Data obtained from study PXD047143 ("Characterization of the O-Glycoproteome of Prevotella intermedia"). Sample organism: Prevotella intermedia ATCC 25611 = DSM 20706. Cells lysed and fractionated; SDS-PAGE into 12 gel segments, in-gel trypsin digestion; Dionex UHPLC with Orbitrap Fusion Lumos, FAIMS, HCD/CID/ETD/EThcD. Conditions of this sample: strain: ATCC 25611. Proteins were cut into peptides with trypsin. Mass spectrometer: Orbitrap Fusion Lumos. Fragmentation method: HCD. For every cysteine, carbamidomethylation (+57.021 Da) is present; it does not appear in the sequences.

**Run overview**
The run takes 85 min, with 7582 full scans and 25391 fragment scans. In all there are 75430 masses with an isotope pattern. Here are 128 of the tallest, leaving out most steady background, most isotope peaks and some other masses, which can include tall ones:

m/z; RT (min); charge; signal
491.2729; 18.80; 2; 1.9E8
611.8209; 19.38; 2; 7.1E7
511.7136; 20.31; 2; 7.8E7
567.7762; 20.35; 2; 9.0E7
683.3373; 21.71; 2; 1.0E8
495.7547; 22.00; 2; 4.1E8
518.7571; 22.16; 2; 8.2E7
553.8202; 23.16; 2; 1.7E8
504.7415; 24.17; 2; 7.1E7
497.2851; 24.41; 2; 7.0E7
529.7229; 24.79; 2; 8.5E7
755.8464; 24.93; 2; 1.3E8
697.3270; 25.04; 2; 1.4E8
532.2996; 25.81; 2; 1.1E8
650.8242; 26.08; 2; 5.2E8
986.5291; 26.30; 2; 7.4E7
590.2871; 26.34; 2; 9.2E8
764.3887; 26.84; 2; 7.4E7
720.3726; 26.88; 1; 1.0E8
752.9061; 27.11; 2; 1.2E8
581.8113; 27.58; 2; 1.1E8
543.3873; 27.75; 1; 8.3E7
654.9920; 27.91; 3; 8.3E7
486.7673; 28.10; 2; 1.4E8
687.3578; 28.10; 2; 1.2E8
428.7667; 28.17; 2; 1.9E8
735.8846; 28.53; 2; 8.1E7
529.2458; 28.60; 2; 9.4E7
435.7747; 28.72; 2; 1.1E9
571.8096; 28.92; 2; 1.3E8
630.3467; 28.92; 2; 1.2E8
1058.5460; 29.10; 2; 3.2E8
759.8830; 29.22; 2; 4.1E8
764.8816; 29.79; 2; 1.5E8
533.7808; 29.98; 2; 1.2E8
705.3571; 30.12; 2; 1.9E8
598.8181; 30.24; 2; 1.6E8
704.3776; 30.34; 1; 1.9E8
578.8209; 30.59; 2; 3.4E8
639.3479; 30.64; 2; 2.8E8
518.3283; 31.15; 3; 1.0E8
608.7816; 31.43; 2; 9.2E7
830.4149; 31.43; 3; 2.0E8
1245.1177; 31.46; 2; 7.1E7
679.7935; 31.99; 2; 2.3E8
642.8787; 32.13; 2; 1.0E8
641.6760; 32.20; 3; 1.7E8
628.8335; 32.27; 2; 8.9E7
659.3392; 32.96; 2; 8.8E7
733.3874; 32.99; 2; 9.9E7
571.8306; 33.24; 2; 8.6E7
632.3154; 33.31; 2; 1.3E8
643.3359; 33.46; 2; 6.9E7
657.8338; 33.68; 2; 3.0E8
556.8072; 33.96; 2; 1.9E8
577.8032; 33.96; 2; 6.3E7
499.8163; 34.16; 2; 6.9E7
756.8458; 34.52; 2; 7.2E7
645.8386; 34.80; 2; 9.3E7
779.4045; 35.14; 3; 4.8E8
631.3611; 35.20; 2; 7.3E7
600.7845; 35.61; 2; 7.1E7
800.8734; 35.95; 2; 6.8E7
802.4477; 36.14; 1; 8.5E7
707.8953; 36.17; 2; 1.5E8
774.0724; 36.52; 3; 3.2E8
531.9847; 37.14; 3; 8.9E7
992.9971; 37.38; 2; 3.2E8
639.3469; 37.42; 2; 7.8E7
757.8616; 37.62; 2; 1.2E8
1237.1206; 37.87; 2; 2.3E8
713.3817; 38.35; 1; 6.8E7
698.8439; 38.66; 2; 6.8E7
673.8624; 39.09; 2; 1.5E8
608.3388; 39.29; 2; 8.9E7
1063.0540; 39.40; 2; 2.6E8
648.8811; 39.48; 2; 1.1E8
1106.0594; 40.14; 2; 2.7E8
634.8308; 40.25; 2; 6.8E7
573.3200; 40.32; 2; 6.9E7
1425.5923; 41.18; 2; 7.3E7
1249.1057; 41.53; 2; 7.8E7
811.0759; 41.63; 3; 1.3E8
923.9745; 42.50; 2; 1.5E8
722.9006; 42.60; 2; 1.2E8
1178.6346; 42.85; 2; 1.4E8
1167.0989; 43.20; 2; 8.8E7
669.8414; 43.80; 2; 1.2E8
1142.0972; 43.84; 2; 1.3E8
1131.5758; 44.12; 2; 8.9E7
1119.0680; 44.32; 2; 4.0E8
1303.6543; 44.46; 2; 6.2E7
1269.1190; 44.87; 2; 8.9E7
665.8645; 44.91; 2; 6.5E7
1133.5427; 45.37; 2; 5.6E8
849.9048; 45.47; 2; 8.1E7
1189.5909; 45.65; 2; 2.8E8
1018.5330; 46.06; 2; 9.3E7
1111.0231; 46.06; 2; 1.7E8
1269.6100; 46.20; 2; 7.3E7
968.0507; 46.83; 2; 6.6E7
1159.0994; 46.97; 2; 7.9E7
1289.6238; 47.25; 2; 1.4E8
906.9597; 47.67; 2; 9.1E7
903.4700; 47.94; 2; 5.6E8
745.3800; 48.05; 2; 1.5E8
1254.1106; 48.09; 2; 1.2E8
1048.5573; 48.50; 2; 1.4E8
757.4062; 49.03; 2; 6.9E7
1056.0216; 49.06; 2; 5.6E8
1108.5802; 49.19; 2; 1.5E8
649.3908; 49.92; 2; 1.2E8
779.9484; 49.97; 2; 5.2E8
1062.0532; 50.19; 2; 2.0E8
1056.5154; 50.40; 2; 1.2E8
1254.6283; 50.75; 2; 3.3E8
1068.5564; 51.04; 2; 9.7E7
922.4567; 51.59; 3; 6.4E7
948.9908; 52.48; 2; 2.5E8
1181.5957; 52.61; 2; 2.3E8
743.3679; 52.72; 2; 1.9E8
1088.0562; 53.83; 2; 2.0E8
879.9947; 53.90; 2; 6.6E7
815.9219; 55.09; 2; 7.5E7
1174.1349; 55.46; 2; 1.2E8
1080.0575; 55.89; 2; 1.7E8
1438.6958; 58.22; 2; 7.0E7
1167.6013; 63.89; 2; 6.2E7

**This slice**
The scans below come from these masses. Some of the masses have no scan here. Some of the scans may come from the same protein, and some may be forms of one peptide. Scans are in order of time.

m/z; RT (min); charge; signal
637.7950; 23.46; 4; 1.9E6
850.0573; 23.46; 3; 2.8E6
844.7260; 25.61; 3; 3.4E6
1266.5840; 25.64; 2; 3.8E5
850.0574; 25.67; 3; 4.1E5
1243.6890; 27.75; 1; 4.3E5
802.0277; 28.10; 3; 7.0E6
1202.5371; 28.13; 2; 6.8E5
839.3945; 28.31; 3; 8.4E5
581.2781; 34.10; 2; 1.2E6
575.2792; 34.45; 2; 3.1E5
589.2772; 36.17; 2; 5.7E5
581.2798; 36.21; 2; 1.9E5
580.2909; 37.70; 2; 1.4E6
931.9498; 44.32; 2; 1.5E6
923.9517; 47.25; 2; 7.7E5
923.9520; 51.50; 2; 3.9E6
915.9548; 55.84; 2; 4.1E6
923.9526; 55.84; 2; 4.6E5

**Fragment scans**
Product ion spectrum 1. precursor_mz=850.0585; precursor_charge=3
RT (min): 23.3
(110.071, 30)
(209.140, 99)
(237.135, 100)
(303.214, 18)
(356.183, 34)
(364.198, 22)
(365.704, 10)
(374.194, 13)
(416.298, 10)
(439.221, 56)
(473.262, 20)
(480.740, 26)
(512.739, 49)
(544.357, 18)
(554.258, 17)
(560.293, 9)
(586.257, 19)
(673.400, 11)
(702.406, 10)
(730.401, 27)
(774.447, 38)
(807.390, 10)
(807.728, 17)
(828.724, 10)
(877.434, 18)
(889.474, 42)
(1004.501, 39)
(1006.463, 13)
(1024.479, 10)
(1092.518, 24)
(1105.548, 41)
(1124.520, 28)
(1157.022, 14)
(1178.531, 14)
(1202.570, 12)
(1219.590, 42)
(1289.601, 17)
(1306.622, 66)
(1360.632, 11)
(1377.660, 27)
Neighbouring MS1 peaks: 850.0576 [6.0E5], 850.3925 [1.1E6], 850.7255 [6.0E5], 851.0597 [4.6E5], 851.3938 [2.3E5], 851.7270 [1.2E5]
Interpretation: HVHVSGLM[+15.9949]MM[+31.9898]ASNTDDTEQIRK
Assignment confidence: 45%
Close rivals: HVHVSGLM[+15.9949]M[+31.9898]MASNTDDTEQIRK [35%]; HVHVSGLMM[+31.9898]M[+15.9949]ASNTDDTEQIRK [5%]
Too few site-determining ions to place the modification firmly.
Peak assignments under the best match:
110.071: imm H
209.140: a2
237.135: b2
303.214: y2
356.183: b3-18
365.704: b7^2
374.194: b3
416.298: y3
439.221: b8^2
473.262: b4
544.357: y4
560.293: b5
586.257: b10^2
673.400: y5
702.406: a7
730.401: b7
774.447: y6
828.724: prec-64^3
877.434: b8
889.474: y7
1004.501: y8
1105.548: y9
1202.570: y10-17
1219.590: y10
1289.601: y11-17
1306.622: y11
1360.632: y12-17
1377.660: y12

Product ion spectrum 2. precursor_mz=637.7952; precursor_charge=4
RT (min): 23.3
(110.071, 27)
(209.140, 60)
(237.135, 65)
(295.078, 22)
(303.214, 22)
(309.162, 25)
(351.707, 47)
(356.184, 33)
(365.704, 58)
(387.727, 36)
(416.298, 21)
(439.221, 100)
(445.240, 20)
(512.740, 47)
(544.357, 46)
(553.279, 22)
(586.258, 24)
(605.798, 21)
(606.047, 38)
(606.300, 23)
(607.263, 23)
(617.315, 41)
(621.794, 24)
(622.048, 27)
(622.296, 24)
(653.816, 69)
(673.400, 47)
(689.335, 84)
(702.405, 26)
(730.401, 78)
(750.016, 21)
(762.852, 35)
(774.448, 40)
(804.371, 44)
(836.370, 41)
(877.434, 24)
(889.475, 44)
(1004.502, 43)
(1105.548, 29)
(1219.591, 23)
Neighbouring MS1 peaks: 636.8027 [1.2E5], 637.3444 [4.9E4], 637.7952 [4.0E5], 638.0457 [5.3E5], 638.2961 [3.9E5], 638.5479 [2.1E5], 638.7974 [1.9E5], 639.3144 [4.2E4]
Interpretation: HVHVSGLM[+15.9949]MM[+31.9898]ASNTDDTEQIRK
Assignment confidence: 60%
Close rivals: HVHVSGLM[+15.9949]M[+31.9898]MASNTDDTEQIRK [20%]; HVHVSGLMM[+31.9898]M[+15.9949]ASNTDDTEQIRK [10%]
Too few site-determining ions to place the modification firmly.
Peak assignments under the best match:
110.071: imm H
209.140: a2
237.135: b2
295.078: MM[+31.9898] internal
303.214: y2
309.162: b6^2
356.184: b3-18
365.704: b7^2
387.727: y6^2
416.298: y3
439.221: b8^2
445.240: y7^2
544.357: y4
553.279: y9^2
586.258: b10^2
617.315: b6
621.794: prec-64^4
622.048: prec-64^4 isotope
622.296: prec-64^4 2nd isotope
653.816: y11^2
673.400: y5
689.335: y12^2
702.405: a7
730.401: b7
774.448: y6
804.371: y21^3
836.370: y14^2
877.434: b8
889.475: y7
1004.502: y8
1105.548: y9
1219.591: y10

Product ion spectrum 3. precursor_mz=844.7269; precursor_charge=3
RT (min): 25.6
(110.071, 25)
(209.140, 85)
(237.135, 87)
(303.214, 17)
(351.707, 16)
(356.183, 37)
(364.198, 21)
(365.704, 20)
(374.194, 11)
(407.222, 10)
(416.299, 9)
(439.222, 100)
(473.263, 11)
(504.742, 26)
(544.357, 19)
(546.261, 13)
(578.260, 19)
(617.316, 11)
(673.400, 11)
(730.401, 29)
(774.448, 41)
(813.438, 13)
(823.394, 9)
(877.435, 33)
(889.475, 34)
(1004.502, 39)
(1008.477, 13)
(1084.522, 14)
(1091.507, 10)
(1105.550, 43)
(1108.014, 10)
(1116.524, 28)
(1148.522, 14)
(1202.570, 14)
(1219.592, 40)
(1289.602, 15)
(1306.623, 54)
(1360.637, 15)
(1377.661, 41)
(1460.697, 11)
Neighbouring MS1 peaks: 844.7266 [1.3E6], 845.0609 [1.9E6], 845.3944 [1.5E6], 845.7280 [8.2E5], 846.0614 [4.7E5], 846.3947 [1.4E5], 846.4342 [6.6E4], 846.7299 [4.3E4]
Interpretation: HVHVSGLM[+15.9949]MM[+15.9949]ASNTDDTEQIRK
Assignment confidence: 98%
Close rivals: n/a
Peak assignments:
110.071: imm H
209.140: a2
237.135: b2
303.214: y2
356.183: b3-18
365.704: b7^2
374.194: b3
416.299: y3
439.222: b8^2
473.263: b4
504.742: b9^2
544.357: y4
578.260: b10^2
617.316: b6
673.400: y5
730.401: b7
774.448: y6
813.438: b8-64
823.394: prec-64^3
877.435: b8
889.475: y7
1004.502: y8
1008.477: b9
1091.507: b10-64
1105.550: y9
1116.524: y20-64^2
1148.522: y20^2
1202.570: y10-17
1219.592: y10
1289.602: y11-17
1306.623: y11
1360.637: y12-17
1377.661: y12
1460.697: y13-64

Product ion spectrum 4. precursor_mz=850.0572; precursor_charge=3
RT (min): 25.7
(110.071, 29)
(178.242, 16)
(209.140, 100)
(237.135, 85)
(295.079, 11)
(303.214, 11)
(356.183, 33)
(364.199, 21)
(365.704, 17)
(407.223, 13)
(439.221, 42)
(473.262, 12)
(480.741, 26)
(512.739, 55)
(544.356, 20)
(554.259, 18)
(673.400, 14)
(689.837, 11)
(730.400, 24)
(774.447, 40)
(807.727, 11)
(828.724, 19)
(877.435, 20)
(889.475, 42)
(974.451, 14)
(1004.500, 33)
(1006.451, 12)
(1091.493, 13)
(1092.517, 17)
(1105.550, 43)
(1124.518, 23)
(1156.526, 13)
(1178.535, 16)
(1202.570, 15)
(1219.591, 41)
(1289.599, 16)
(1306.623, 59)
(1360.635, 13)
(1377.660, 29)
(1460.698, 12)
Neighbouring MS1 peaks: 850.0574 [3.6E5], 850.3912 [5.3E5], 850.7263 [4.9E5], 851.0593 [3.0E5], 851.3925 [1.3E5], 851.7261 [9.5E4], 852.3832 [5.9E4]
Interpretation: HVHVSGLM[+31.9898]MM[+15.9949]ASNTDDTEQIRK
Assignment confidence: 40%
Close rivals: HVHVSGLMM[+31.9898]M[+15.9949]ASNTDDTEQIRK [40%]; HVHVSGLM[+31.9898]M[+15.9949]MASNTDDTEQIRK [5%]
Too few site-determining ions to place the modification firmly.
Peak assignments under the best match:
110.071: imm H
209.140: a2
237.135: b2
295.079: M[+31.9898]M internal
303.214: y2
356.183: b3-18
365.704: b7^2
473.262: b4
512.739: b9^2
544.356: y4
673.400: y5
730.400: b7
774.447: y6
828.724: prec-64^3
889.475: y7
1004.500: y8
1006.451: b9-18
1105.550: y9
1124.518: y20-64^2
1156.526: y20^2
1202.570: y10-17
1219.591: y10
1289.599: y11-17
1306.623: y11
1360.635: y12-17
1377.660: y12
1460.698: y13-64

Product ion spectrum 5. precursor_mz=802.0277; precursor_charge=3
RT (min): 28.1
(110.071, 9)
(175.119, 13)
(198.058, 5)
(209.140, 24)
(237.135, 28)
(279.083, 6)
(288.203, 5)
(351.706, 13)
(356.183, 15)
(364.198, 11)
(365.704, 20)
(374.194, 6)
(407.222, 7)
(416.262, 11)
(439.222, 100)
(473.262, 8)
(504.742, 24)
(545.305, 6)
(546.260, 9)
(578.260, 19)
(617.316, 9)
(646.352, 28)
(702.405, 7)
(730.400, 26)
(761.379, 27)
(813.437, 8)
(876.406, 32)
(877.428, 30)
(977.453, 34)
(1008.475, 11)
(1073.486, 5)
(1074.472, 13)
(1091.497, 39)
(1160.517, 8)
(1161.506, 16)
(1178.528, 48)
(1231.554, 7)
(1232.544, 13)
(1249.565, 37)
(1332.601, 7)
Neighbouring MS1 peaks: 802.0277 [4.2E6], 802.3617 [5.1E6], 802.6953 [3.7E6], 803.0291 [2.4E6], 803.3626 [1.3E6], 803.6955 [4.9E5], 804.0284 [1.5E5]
Compared with scan 3, this peptide measures about 128.10 Da lighter. Shared peaks include that scan's b6, b7, b7^2, b8, b8^2, b9, b9^2 and b10^2. Shifted by that mass: scan 3's y2 to 175.119 (y1 here), y3 to 288.203 (y2 here), y4 to 416.262 (y3 here), y5 to 545.305 (y4 here), y6 to 646.352 (y5 here).
Interpretation: HVHVSGLM[+15.9949]MM[+15.9949]ASNTDDTEQIR
Assignment confidence: 98%
Close rivals: n/a
Peak assignments:
110.071: imm H
175.119: y1
209.140: a2
237.135: b2
279.083: M[+15.9949]M internal
288.203: y2
356.183: b3-18
365.704: b7^2
374.194: b3
416.262: y3
439.222: b8^2
473.262: b4
504.742: b9^2
545.305: y4
578.260: b10^2
617.316: b6
646.352: y5
702.405: a7
730.400: b7
761.379: y6
813.437: b8-64
876.406: y7
877.428: b8
977.453: y8
1008.475: b9
1073.486: y9-18
1074.472: y9-17
1091.497: y9
1160.517: y10-18
1161.506: y10-17
1178.528: y10
1231.554: y11-18
1232.544: y11-17
1249.565: y11
1332.601: y12-64

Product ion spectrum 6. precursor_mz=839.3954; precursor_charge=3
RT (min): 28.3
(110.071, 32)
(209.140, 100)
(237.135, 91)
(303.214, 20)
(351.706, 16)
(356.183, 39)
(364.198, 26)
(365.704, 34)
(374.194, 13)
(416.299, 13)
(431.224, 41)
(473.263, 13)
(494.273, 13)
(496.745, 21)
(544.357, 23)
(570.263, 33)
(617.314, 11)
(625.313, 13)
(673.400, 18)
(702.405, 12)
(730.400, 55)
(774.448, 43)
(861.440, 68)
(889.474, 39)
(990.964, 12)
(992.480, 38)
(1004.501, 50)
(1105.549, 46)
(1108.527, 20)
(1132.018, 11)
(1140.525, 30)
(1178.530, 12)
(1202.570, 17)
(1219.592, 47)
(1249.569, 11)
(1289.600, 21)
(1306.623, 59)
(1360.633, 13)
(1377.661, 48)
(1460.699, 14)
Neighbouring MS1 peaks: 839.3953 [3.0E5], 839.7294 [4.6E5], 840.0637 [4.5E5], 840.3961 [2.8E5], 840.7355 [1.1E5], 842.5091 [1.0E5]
Against scan 3, the neutral mass is about 15.99 Da lighter. Shared peaks include scan 3's y5, y6, y7, y8, y9, y10, y11 and y12. Shifted by that mass, divided by the ion's charge: scan 3's b8 to 861.440, b8^2 to 431.224, b9 to 992.480, b9^2 to 496.745, b10^2 to 570.263.
Interpretation: HVHVSGLMMM[+15.9949]ASNTDDTEQIRK
Assignment confidence: 98%
Close rivals: n/a
Peak assignments:
110.071: imm H
209.140: a2
237.135: b2
303.214: y2
356.183: b3-18
365.704: b7^2
374.194: b3
416.299: y3
431.224: b8^2
473.263: b4
496.745: b9^2
544.357: y4
570.263: b10^2
617.314: b6
673.400: y5
702.405: a7
730.400: b7
774.448: y6
861.440: b8
889.474: y7
992.480: b9
1004.501: y8
1105.549: y9
1108.527: y20-64^2
1132.018: y20-17^2
1140.525: y20^2
1202.570: y10-17
1219.592: y10
1289.600: y11-17
1306.623: y11
1360.633: y12-17
1377.661: y12
1460.699: y13-64

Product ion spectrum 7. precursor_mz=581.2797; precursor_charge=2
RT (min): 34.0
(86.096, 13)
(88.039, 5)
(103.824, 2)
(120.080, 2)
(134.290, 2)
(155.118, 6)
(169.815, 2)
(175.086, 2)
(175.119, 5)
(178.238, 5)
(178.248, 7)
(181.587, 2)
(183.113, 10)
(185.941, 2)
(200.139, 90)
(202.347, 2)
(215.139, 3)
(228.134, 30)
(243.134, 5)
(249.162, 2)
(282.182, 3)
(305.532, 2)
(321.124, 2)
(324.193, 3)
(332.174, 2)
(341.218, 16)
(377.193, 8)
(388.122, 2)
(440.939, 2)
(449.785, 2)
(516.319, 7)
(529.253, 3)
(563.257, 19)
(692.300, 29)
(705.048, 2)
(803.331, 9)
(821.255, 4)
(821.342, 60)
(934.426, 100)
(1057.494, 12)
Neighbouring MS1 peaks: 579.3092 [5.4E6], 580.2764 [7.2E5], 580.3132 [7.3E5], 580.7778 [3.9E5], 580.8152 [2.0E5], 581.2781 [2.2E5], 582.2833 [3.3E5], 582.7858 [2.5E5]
Interpretation: NLLEEGEW[+15.9949]R
Assignment confidence: 90%
Close rivals: n/a
Peak assignments:
86.096: imm L/I
175.119: y1
200.139: a2
215.139: LE-28 internal
228.134: b2
243.134: LE internal
324.193: b3-17
341.218: b3
377.193: y2
563.257: y4
692.300: y5
803.331: y6-18
821.342: y6
934.426: y7

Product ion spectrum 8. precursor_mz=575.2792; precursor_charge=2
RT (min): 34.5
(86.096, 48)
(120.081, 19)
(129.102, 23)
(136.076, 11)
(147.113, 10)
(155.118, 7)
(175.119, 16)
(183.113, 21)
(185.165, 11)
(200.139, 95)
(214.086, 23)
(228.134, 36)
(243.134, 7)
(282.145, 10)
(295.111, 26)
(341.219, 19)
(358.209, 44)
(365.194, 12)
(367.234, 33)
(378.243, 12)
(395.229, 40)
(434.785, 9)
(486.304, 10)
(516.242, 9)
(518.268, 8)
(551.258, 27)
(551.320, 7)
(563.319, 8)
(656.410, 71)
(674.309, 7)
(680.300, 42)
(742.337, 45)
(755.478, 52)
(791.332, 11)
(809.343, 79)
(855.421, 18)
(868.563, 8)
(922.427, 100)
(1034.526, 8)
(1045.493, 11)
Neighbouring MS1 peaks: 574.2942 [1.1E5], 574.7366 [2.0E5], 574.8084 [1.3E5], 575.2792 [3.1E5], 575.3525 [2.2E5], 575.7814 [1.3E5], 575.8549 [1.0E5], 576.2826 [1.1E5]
Relative to scan 7, the neutral mass is about 12.00 Da lighter. The peaks in common include that scan's b2, b3 and y1. Moved by the same mass: scan 7's y2 to 365.194, y4 to 551.258, y5 to 680.300, y6 to 809.343, y7 to 922.427.
Interpretation: NLLEEGEW[+3.9949]R
Assignment confidence: 90%
Close rivals: n/a
Peak assignments:
86.096: imm L/I
175.119: y1
200.139: a2
228.134: b2
243.134: LE internal
341.219: b3
365.194: y2
551.258: y4
680.300: y5
791.332: y6-18
809.343: y6
922.427: y7

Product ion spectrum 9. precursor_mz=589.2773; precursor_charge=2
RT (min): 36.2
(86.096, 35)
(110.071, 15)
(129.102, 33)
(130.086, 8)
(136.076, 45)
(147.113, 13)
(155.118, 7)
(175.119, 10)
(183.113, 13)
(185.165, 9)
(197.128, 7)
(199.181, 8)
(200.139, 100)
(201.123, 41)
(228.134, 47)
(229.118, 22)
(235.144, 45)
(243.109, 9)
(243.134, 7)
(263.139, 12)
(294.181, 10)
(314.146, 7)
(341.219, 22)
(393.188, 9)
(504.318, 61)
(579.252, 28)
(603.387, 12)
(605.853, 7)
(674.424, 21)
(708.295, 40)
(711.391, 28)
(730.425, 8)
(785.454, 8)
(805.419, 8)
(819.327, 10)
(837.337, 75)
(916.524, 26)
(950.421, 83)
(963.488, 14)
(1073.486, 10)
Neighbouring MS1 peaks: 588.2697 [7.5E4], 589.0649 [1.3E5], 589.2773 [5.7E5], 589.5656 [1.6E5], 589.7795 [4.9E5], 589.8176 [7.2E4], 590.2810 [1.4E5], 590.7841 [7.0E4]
Against scan 7, the neutral mass is about 16.00 Da heavier. Recurring here: scan 7's b2, b3 and y1. Shifted by that mass: that scan's y2 to 393.188, y4 to 579.252, y5 to 708.295, y6 to 837.337, y7 to 950.421.
Interpretation: NLLEEGEW[+31.9898]R
Assignment confidence: 90%
Close rivals: n/a
Peak assignments:
86.096: imm L/I
175.119: y1
200.139: a2
228.134: b2
243.134: LE internal
341.219: b3
393.188: y2
579.252: y4
708.295: y5
819.327: y6-18
837.337: y6
950.421: y7

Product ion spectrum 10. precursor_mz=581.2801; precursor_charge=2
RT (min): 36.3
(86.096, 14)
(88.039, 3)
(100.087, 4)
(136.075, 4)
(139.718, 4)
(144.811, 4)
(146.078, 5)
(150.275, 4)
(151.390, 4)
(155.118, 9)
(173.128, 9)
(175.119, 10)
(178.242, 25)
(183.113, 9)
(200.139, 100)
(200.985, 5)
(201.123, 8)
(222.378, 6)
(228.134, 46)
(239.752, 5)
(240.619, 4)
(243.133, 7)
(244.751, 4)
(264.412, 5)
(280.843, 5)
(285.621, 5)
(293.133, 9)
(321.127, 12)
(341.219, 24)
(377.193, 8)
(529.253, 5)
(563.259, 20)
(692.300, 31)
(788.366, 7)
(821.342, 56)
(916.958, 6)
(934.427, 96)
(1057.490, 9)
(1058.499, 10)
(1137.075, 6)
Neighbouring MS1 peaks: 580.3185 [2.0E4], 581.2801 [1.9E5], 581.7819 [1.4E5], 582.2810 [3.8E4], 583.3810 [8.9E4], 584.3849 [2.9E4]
Same precursor as scan 7, but 2 min later. Recurring here: that scan's b2, b3, y1, y2, y4, y5, y6 and y7.
Interpretation: NLLEEGEW[+15.9949]R
Assignment confidence: 90%
Close rivals: n/a
Peak assignments:
86.096: imm L/I
175.119: y1
200.139: a2
228.134: b2
243.133: LE internal
341.219: b3
377.193: y2
563.259: y4
692.300: y5
821.342: y6
934.427: y7

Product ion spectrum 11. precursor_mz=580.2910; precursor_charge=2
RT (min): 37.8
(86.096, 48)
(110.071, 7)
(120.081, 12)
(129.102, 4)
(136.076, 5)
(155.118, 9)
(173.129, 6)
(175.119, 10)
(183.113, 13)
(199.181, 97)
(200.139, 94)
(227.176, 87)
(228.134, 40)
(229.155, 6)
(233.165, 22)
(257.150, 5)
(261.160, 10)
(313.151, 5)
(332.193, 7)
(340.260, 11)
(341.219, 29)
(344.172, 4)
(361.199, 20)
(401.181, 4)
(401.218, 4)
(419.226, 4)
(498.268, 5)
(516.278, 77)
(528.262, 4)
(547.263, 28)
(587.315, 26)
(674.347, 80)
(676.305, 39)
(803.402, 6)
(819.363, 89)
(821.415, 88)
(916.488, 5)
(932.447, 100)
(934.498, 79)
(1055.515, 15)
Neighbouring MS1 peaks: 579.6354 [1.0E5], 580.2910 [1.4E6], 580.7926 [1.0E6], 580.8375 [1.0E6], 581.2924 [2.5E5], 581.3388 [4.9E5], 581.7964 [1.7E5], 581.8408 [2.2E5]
Relative to scan 7, this peptide measures about 1.98 Da lighter. The peaks in common include that scan's b2, b3 and y1. Shifted by that mass: scan 7's y6 to 819.363, y7 to 932.447.
Interpretation: NLLE[+14.0157]EGEWR
Assignment confidence: 90%
Close rivals: n/a
Peak assignments:
86.096: imm L/I
175.119: y1
199.181: LL-28 internal
200.139: a2
227.176: LL internal
228.134: b2
229.155: LE[+14.0157]-28 internal
257.150: LE[+14.0157] internal
341.219: b3
344.172: y2-17
361.199: y2
401.181: y6-18^2
547.263: y4
676.305: y5
819.363: y6
932.447: y7

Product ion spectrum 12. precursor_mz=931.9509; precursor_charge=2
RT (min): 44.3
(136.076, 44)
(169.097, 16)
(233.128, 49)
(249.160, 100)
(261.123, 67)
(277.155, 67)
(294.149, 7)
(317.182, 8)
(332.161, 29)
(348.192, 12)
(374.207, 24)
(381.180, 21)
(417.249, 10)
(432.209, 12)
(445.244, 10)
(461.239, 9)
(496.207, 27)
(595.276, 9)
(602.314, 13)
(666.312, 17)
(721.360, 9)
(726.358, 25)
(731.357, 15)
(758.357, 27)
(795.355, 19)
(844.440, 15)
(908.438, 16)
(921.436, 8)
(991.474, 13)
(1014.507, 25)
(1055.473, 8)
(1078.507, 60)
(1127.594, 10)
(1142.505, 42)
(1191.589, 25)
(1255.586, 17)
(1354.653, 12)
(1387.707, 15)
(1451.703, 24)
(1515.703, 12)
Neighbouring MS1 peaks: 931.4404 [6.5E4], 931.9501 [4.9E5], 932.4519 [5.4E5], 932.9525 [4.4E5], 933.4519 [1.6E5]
Interpretation: YIAPYISM[+15.9949]IEAVDSM[+15.9949]K
Assignment confidence: 99%
Close rivals: n/a
Peak assignments:
136.076: imm Y
169.097: AP internal
233.128: PY-28 internal
249.160: a2
261.123: PY internal
277.155: b2
294.149: y2
317.182: y3-64
332.161: APY internal
348.192: b3
374.207: PYI internal
381.180: y3
417.249: a4
432.209: y4-64
445.244: b4
461.239: PYIS internal
496.207: y4
595.276: y5
602.314: y6-64
666.312: y6
721.360: PYISM[+15.9949]I internal
726.358: y13-64^2
731.357: y7-64
758.357: y13^2
795.355: y7
844.440: y8-64
908.438: y8
991.474: y9-64
1055.473: y9
1078.507: y10-64
1142.505: y10
1191.589: y11-64
1255.586: y11
1354.653: y12-64
1451.703: y13-64
1515.703: y13

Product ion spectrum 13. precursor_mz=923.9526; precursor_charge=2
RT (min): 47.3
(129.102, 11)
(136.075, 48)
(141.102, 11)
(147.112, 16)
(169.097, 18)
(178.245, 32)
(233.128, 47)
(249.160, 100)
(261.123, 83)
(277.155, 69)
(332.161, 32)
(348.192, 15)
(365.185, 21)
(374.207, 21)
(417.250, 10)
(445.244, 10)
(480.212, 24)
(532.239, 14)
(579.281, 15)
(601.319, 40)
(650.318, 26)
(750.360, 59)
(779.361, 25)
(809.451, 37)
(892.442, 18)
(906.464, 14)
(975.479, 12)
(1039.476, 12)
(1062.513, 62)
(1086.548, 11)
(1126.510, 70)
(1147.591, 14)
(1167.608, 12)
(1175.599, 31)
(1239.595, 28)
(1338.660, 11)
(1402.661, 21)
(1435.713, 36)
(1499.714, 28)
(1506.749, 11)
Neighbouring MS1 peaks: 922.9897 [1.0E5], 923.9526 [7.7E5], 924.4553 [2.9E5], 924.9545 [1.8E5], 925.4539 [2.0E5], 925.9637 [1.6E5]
Relative to scan 12, the neutral mass is about 16.00 Da lighter. The peaks in common include that scan's b2, b3 and b4. Moved by the same mass: scan 12's y3 to 365.185, y4 to 480.212, y5 to 579.281, y6 to 650.318, y7 to 779.361.
Interpretation: YIAPYISM[+15.9949]IEAVDSMK
Assignment confidence: 99%
Close rivals: n/a
Peak assignments:
129.102: y1-18
136.075: imm Y
141.102: AP-28 internal
147.112: y1
169.097: AP internal
249.160: a2
261.123: y2-17
277.155: b2
332.161: APY internal
348.192: b3
365.185: y3
374.207: PYI internal
417.250: a4
445.244: b4
480.212: y4
579.281: y5
650.318: y6
750.360: y13^2
779.361: y7
892.442: y8
975.479: y9-64
1039.476: y9
1062.513: y10-64
1126.510: y10
1175.599: y11-64
1239.595: y11
1338.660: y12-64
1402.661: y12
1435.713: y13-64
1499.714: y13
1506.749: y14-64

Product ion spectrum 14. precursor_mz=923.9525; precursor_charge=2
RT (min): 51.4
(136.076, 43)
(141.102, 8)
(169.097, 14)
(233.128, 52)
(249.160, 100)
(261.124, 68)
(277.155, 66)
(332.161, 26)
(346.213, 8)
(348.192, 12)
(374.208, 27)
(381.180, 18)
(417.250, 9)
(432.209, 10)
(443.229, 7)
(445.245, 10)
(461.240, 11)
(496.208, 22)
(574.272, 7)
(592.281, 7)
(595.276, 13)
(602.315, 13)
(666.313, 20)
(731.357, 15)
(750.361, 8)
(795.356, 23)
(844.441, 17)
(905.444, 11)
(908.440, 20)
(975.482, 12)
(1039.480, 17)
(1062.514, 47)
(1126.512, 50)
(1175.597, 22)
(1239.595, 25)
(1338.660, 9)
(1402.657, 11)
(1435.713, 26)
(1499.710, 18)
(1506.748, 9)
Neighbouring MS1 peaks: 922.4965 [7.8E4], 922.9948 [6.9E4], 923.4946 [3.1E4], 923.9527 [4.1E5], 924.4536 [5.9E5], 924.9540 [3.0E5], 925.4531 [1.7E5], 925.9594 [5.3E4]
Same precursor as scan 13, but 4 min later. A modification may sit on another residue here, which would move the fragments between the two sites. The peaks in common include that scan's b3, b4, y9, y10, y11, y12, y13 and y13^2.
Interpretation: YIAPYISMIEAVDSM[+15.9949]K
Assignment confidence: 99%
Close rivals: n/a
Peak assignments:
136.076: imm Y
141.102: AP-28 internal
169.097: AP internal
233.128: PY-28 internal
249.160: a2
261.124: PY internal
277.155: b2
332.161: APY internal
348.192: b3
374.208: PYI internal
381.180: y3
417.250: a4
432.209: y4-64
445.245: b4
461.240: PYIS internal
496.208: y4
592.281: PYISM internal
595.276: y5
602.315: y6-64
666.313: y6
731.357: y7-64
750.361: y13^2
795.356: y7
844.441: y8-64
908.440: y8
975.482: y9-64
1039.480: y9
1062.514: y10-64
1126.512: y10
1175.597: y11-64
1239.595: y11
1338.660: y12-64
1402.657: y12
1435.713: y13-64
1499.710: y13
1506.748: y14-64

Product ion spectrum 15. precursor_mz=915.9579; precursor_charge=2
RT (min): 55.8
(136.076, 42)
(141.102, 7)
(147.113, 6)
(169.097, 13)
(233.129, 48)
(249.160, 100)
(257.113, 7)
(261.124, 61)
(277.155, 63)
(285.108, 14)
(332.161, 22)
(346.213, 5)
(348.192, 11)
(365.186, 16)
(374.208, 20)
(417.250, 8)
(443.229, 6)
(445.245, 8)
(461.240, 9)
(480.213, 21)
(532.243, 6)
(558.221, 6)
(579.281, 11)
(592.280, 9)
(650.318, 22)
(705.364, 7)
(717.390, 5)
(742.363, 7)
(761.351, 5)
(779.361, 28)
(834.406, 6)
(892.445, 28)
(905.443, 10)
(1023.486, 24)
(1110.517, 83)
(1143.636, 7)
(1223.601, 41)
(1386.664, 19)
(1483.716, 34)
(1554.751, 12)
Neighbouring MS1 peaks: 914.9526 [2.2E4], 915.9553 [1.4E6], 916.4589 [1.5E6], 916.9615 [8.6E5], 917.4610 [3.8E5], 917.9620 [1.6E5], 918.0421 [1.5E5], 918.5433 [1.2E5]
Relative to scan 14, the neutral mass is about 15.99 Da lighter. The peaks in common include scan 14's b2, b3 and b4. Shifted by that mass: that scan's y3 to 365.186, y4 to 480.213, y5 to 579.281, y6 to 650.318, y7 to 779.361.
Interpretation: YIAPYISMIEAVDSMK
Assignment confidence: 99%
Close rivals: n/a
Peak assignments:
136.076: imm Y
141.102: AP-28 internal
147.113: y1
169.097: AP internal
249.160: a2
261.124: y2-17
277.155: b2
332.161: APY internal
348.192: b3
365.186: y3
374.208: PYI internal
417.250: a4
445.245: b4
461.240: PYIS internal
480.213: y4
579.281: y5
592.280: PYISM internal
650.318: y6
705.364: PYISMI internal
742.363: y13^2
761.351: y7-18
779.361: y7
892.445: y8
1023.486: y9
1110.517: y10
1223.601: y11
1386.664: y12
1483.716: y13
1554.751: y14

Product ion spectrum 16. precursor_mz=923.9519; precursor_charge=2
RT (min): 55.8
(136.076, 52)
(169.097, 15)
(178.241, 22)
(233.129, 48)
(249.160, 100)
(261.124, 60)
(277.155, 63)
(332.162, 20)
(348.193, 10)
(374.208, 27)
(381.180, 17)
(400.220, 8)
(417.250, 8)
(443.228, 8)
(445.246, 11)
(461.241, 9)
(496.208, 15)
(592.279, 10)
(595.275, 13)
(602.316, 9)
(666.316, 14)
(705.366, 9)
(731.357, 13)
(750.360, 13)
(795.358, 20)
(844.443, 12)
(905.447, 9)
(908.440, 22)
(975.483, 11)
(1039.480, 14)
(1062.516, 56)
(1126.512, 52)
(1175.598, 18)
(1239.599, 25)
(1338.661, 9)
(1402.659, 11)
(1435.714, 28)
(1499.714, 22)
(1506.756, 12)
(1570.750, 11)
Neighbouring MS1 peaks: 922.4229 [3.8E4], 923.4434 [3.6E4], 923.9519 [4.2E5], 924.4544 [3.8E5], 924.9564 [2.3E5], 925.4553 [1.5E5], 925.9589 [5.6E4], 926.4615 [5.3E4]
The same precursor as scan 14, but 4 min later. The peaks in common include scan 14's y7, y8, y9, y10, y11, y12, y13 and y13^2.
Interpretation: YIAPYISMIEAVDSM[+15.9949]K
Assignment confidence: 99%
Close rivals: n/a
Peak assignments:
136.076: imm Y
169.097: AP internal
233.129: PY-28 internal
249.160: a2
261.124: PY internal
277.155: b2
332.162: APY internal
348.193: b3
374.208: PYI internal
381.180: y3
417.250: a4
445.246: b4
461.241: PYIS internal
496.208: y4
592.279: PYISM internal
595.275: y5
602.316: y6-64
666.316: y6
705.366: PYISMI internal
731.357: y7-64
750.360: y13^2
795.358: y7
844.443: y8-64
908.440: y8
975.483: y9-64
1039.480: y9
1062.516: y10-64
1126.512: y10
1175.598: y11-64
1239.599: y11
1338.661: y12-64
1402.659: y12
1435.714: y13-64
1499.714: y13
1506.756: y14-64
1570.750: y14

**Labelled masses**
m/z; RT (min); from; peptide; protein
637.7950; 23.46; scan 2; HVHVSGLM[+15.9949]MM[+31.9898]ASNTDDTEQIRK (site uncertain); Pyridoxal phosphate homeostasis protein (A0A2D3LL77)
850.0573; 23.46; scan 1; HVHVSGLM[+15.9949]MM[+31.9898]ASNTDDTEQIRK (site uncertain); Pyridoxal phosphate homeostasis protein (A0A2D3LL77)
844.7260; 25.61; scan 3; HVHVSGLM[+15.9949]MM[+15.9949]ASNTDDTEQIRK; Pyridoxal phosphate homeostasis protein (A0A2D3LL77)
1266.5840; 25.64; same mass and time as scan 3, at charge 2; HVHVSGLM[+15.9949]MM[+15.9949]ASNTDDTEQIRK; Pyridoxal phosphate homeostasis protein (A0A2D3LL77)
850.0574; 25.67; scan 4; HVHVSGLM[+31.9898]MM[+15.9949]ASNTDDTEQIRK (site uncertain); Pyridoxal phosphate homeostasis protein (A0A2D3LL77)
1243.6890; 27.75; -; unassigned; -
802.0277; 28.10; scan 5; HVHVSGLM[+15.9949]MM[+15.9949]ASNTDDTEQIR; Pyridoxal phosphate homeostasis protein (A0A2D3LL77)
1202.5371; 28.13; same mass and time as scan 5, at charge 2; HVHVSGLM[+15.9949]MM[+15.9949]ASNTDDTEQIR; Pyridoxal phosphate homeostasis protein (A0A2D3LL77)
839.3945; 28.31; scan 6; HVHVSGLMMM[+15.9949]ASNTDDTEQIRK; Pyridoxal phosphate homeostasis protein (A0A2D3LL77)
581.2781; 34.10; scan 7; NLLEEGEW[+15.9949]R; Pyridoxal phosphate homeostasis protein (A0A2D3LL77)
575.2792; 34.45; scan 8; NLLEEGEW[+3.9949]R; Pyridoxal phosphate homeostasis protein (A0A2D3LL77)
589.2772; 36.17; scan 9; NLLEEGEW[+31.9898]R; Pyridoxal phosphate homeostasis protein (A0A2D3LL77)
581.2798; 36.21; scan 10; NLLEEGEW[+15.9949]R; Pyridoxal phosphate homeostasis protein (A0A2D3LL77)
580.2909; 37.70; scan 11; NLLE[+14.0157]EGEWR; Pyridoxal phosphate homeostasis protein (A0A2D3LL77)
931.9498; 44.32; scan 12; YIAPYISM[+15.9949]IEAVDSM[+15.9949]K; Pyridoxal phosphate homeostasis protein (A0A2D3LL77)
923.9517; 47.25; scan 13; YIAPYISM[+15.9949]IEAVDSMK; Pyridoxal phosphate homeostasis protein (A0A2D3LL77)
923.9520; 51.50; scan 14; YIAPYISMIEAVDSM[+15.9949]K; Pyridoxal phosphate homeostasis protein (A0A2D3LL77)
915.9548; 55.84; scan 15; YIAPYISMIEAVDSMK; Pyridoxal phosphate homeostasis protein (A0A2D3LL77)
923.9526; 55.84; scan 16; YIAPYISMIEAVDSM[+15.9949]K; Pyridoxal phosphate homeostasis protein (A0A2D3LL77)

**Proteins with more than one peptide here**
- Scans 1, 2, 3, 4, 5, 6, 7, 8, 9, 10, 11, 12, 13, 14, 15 and 16: 4 peptides of Pyridoxal phosphate homeostasis protein (CTM46_08025, A0A2D3LL77). These scans cover residues 78-93, 133-141 and 145-166 of its 223 residues.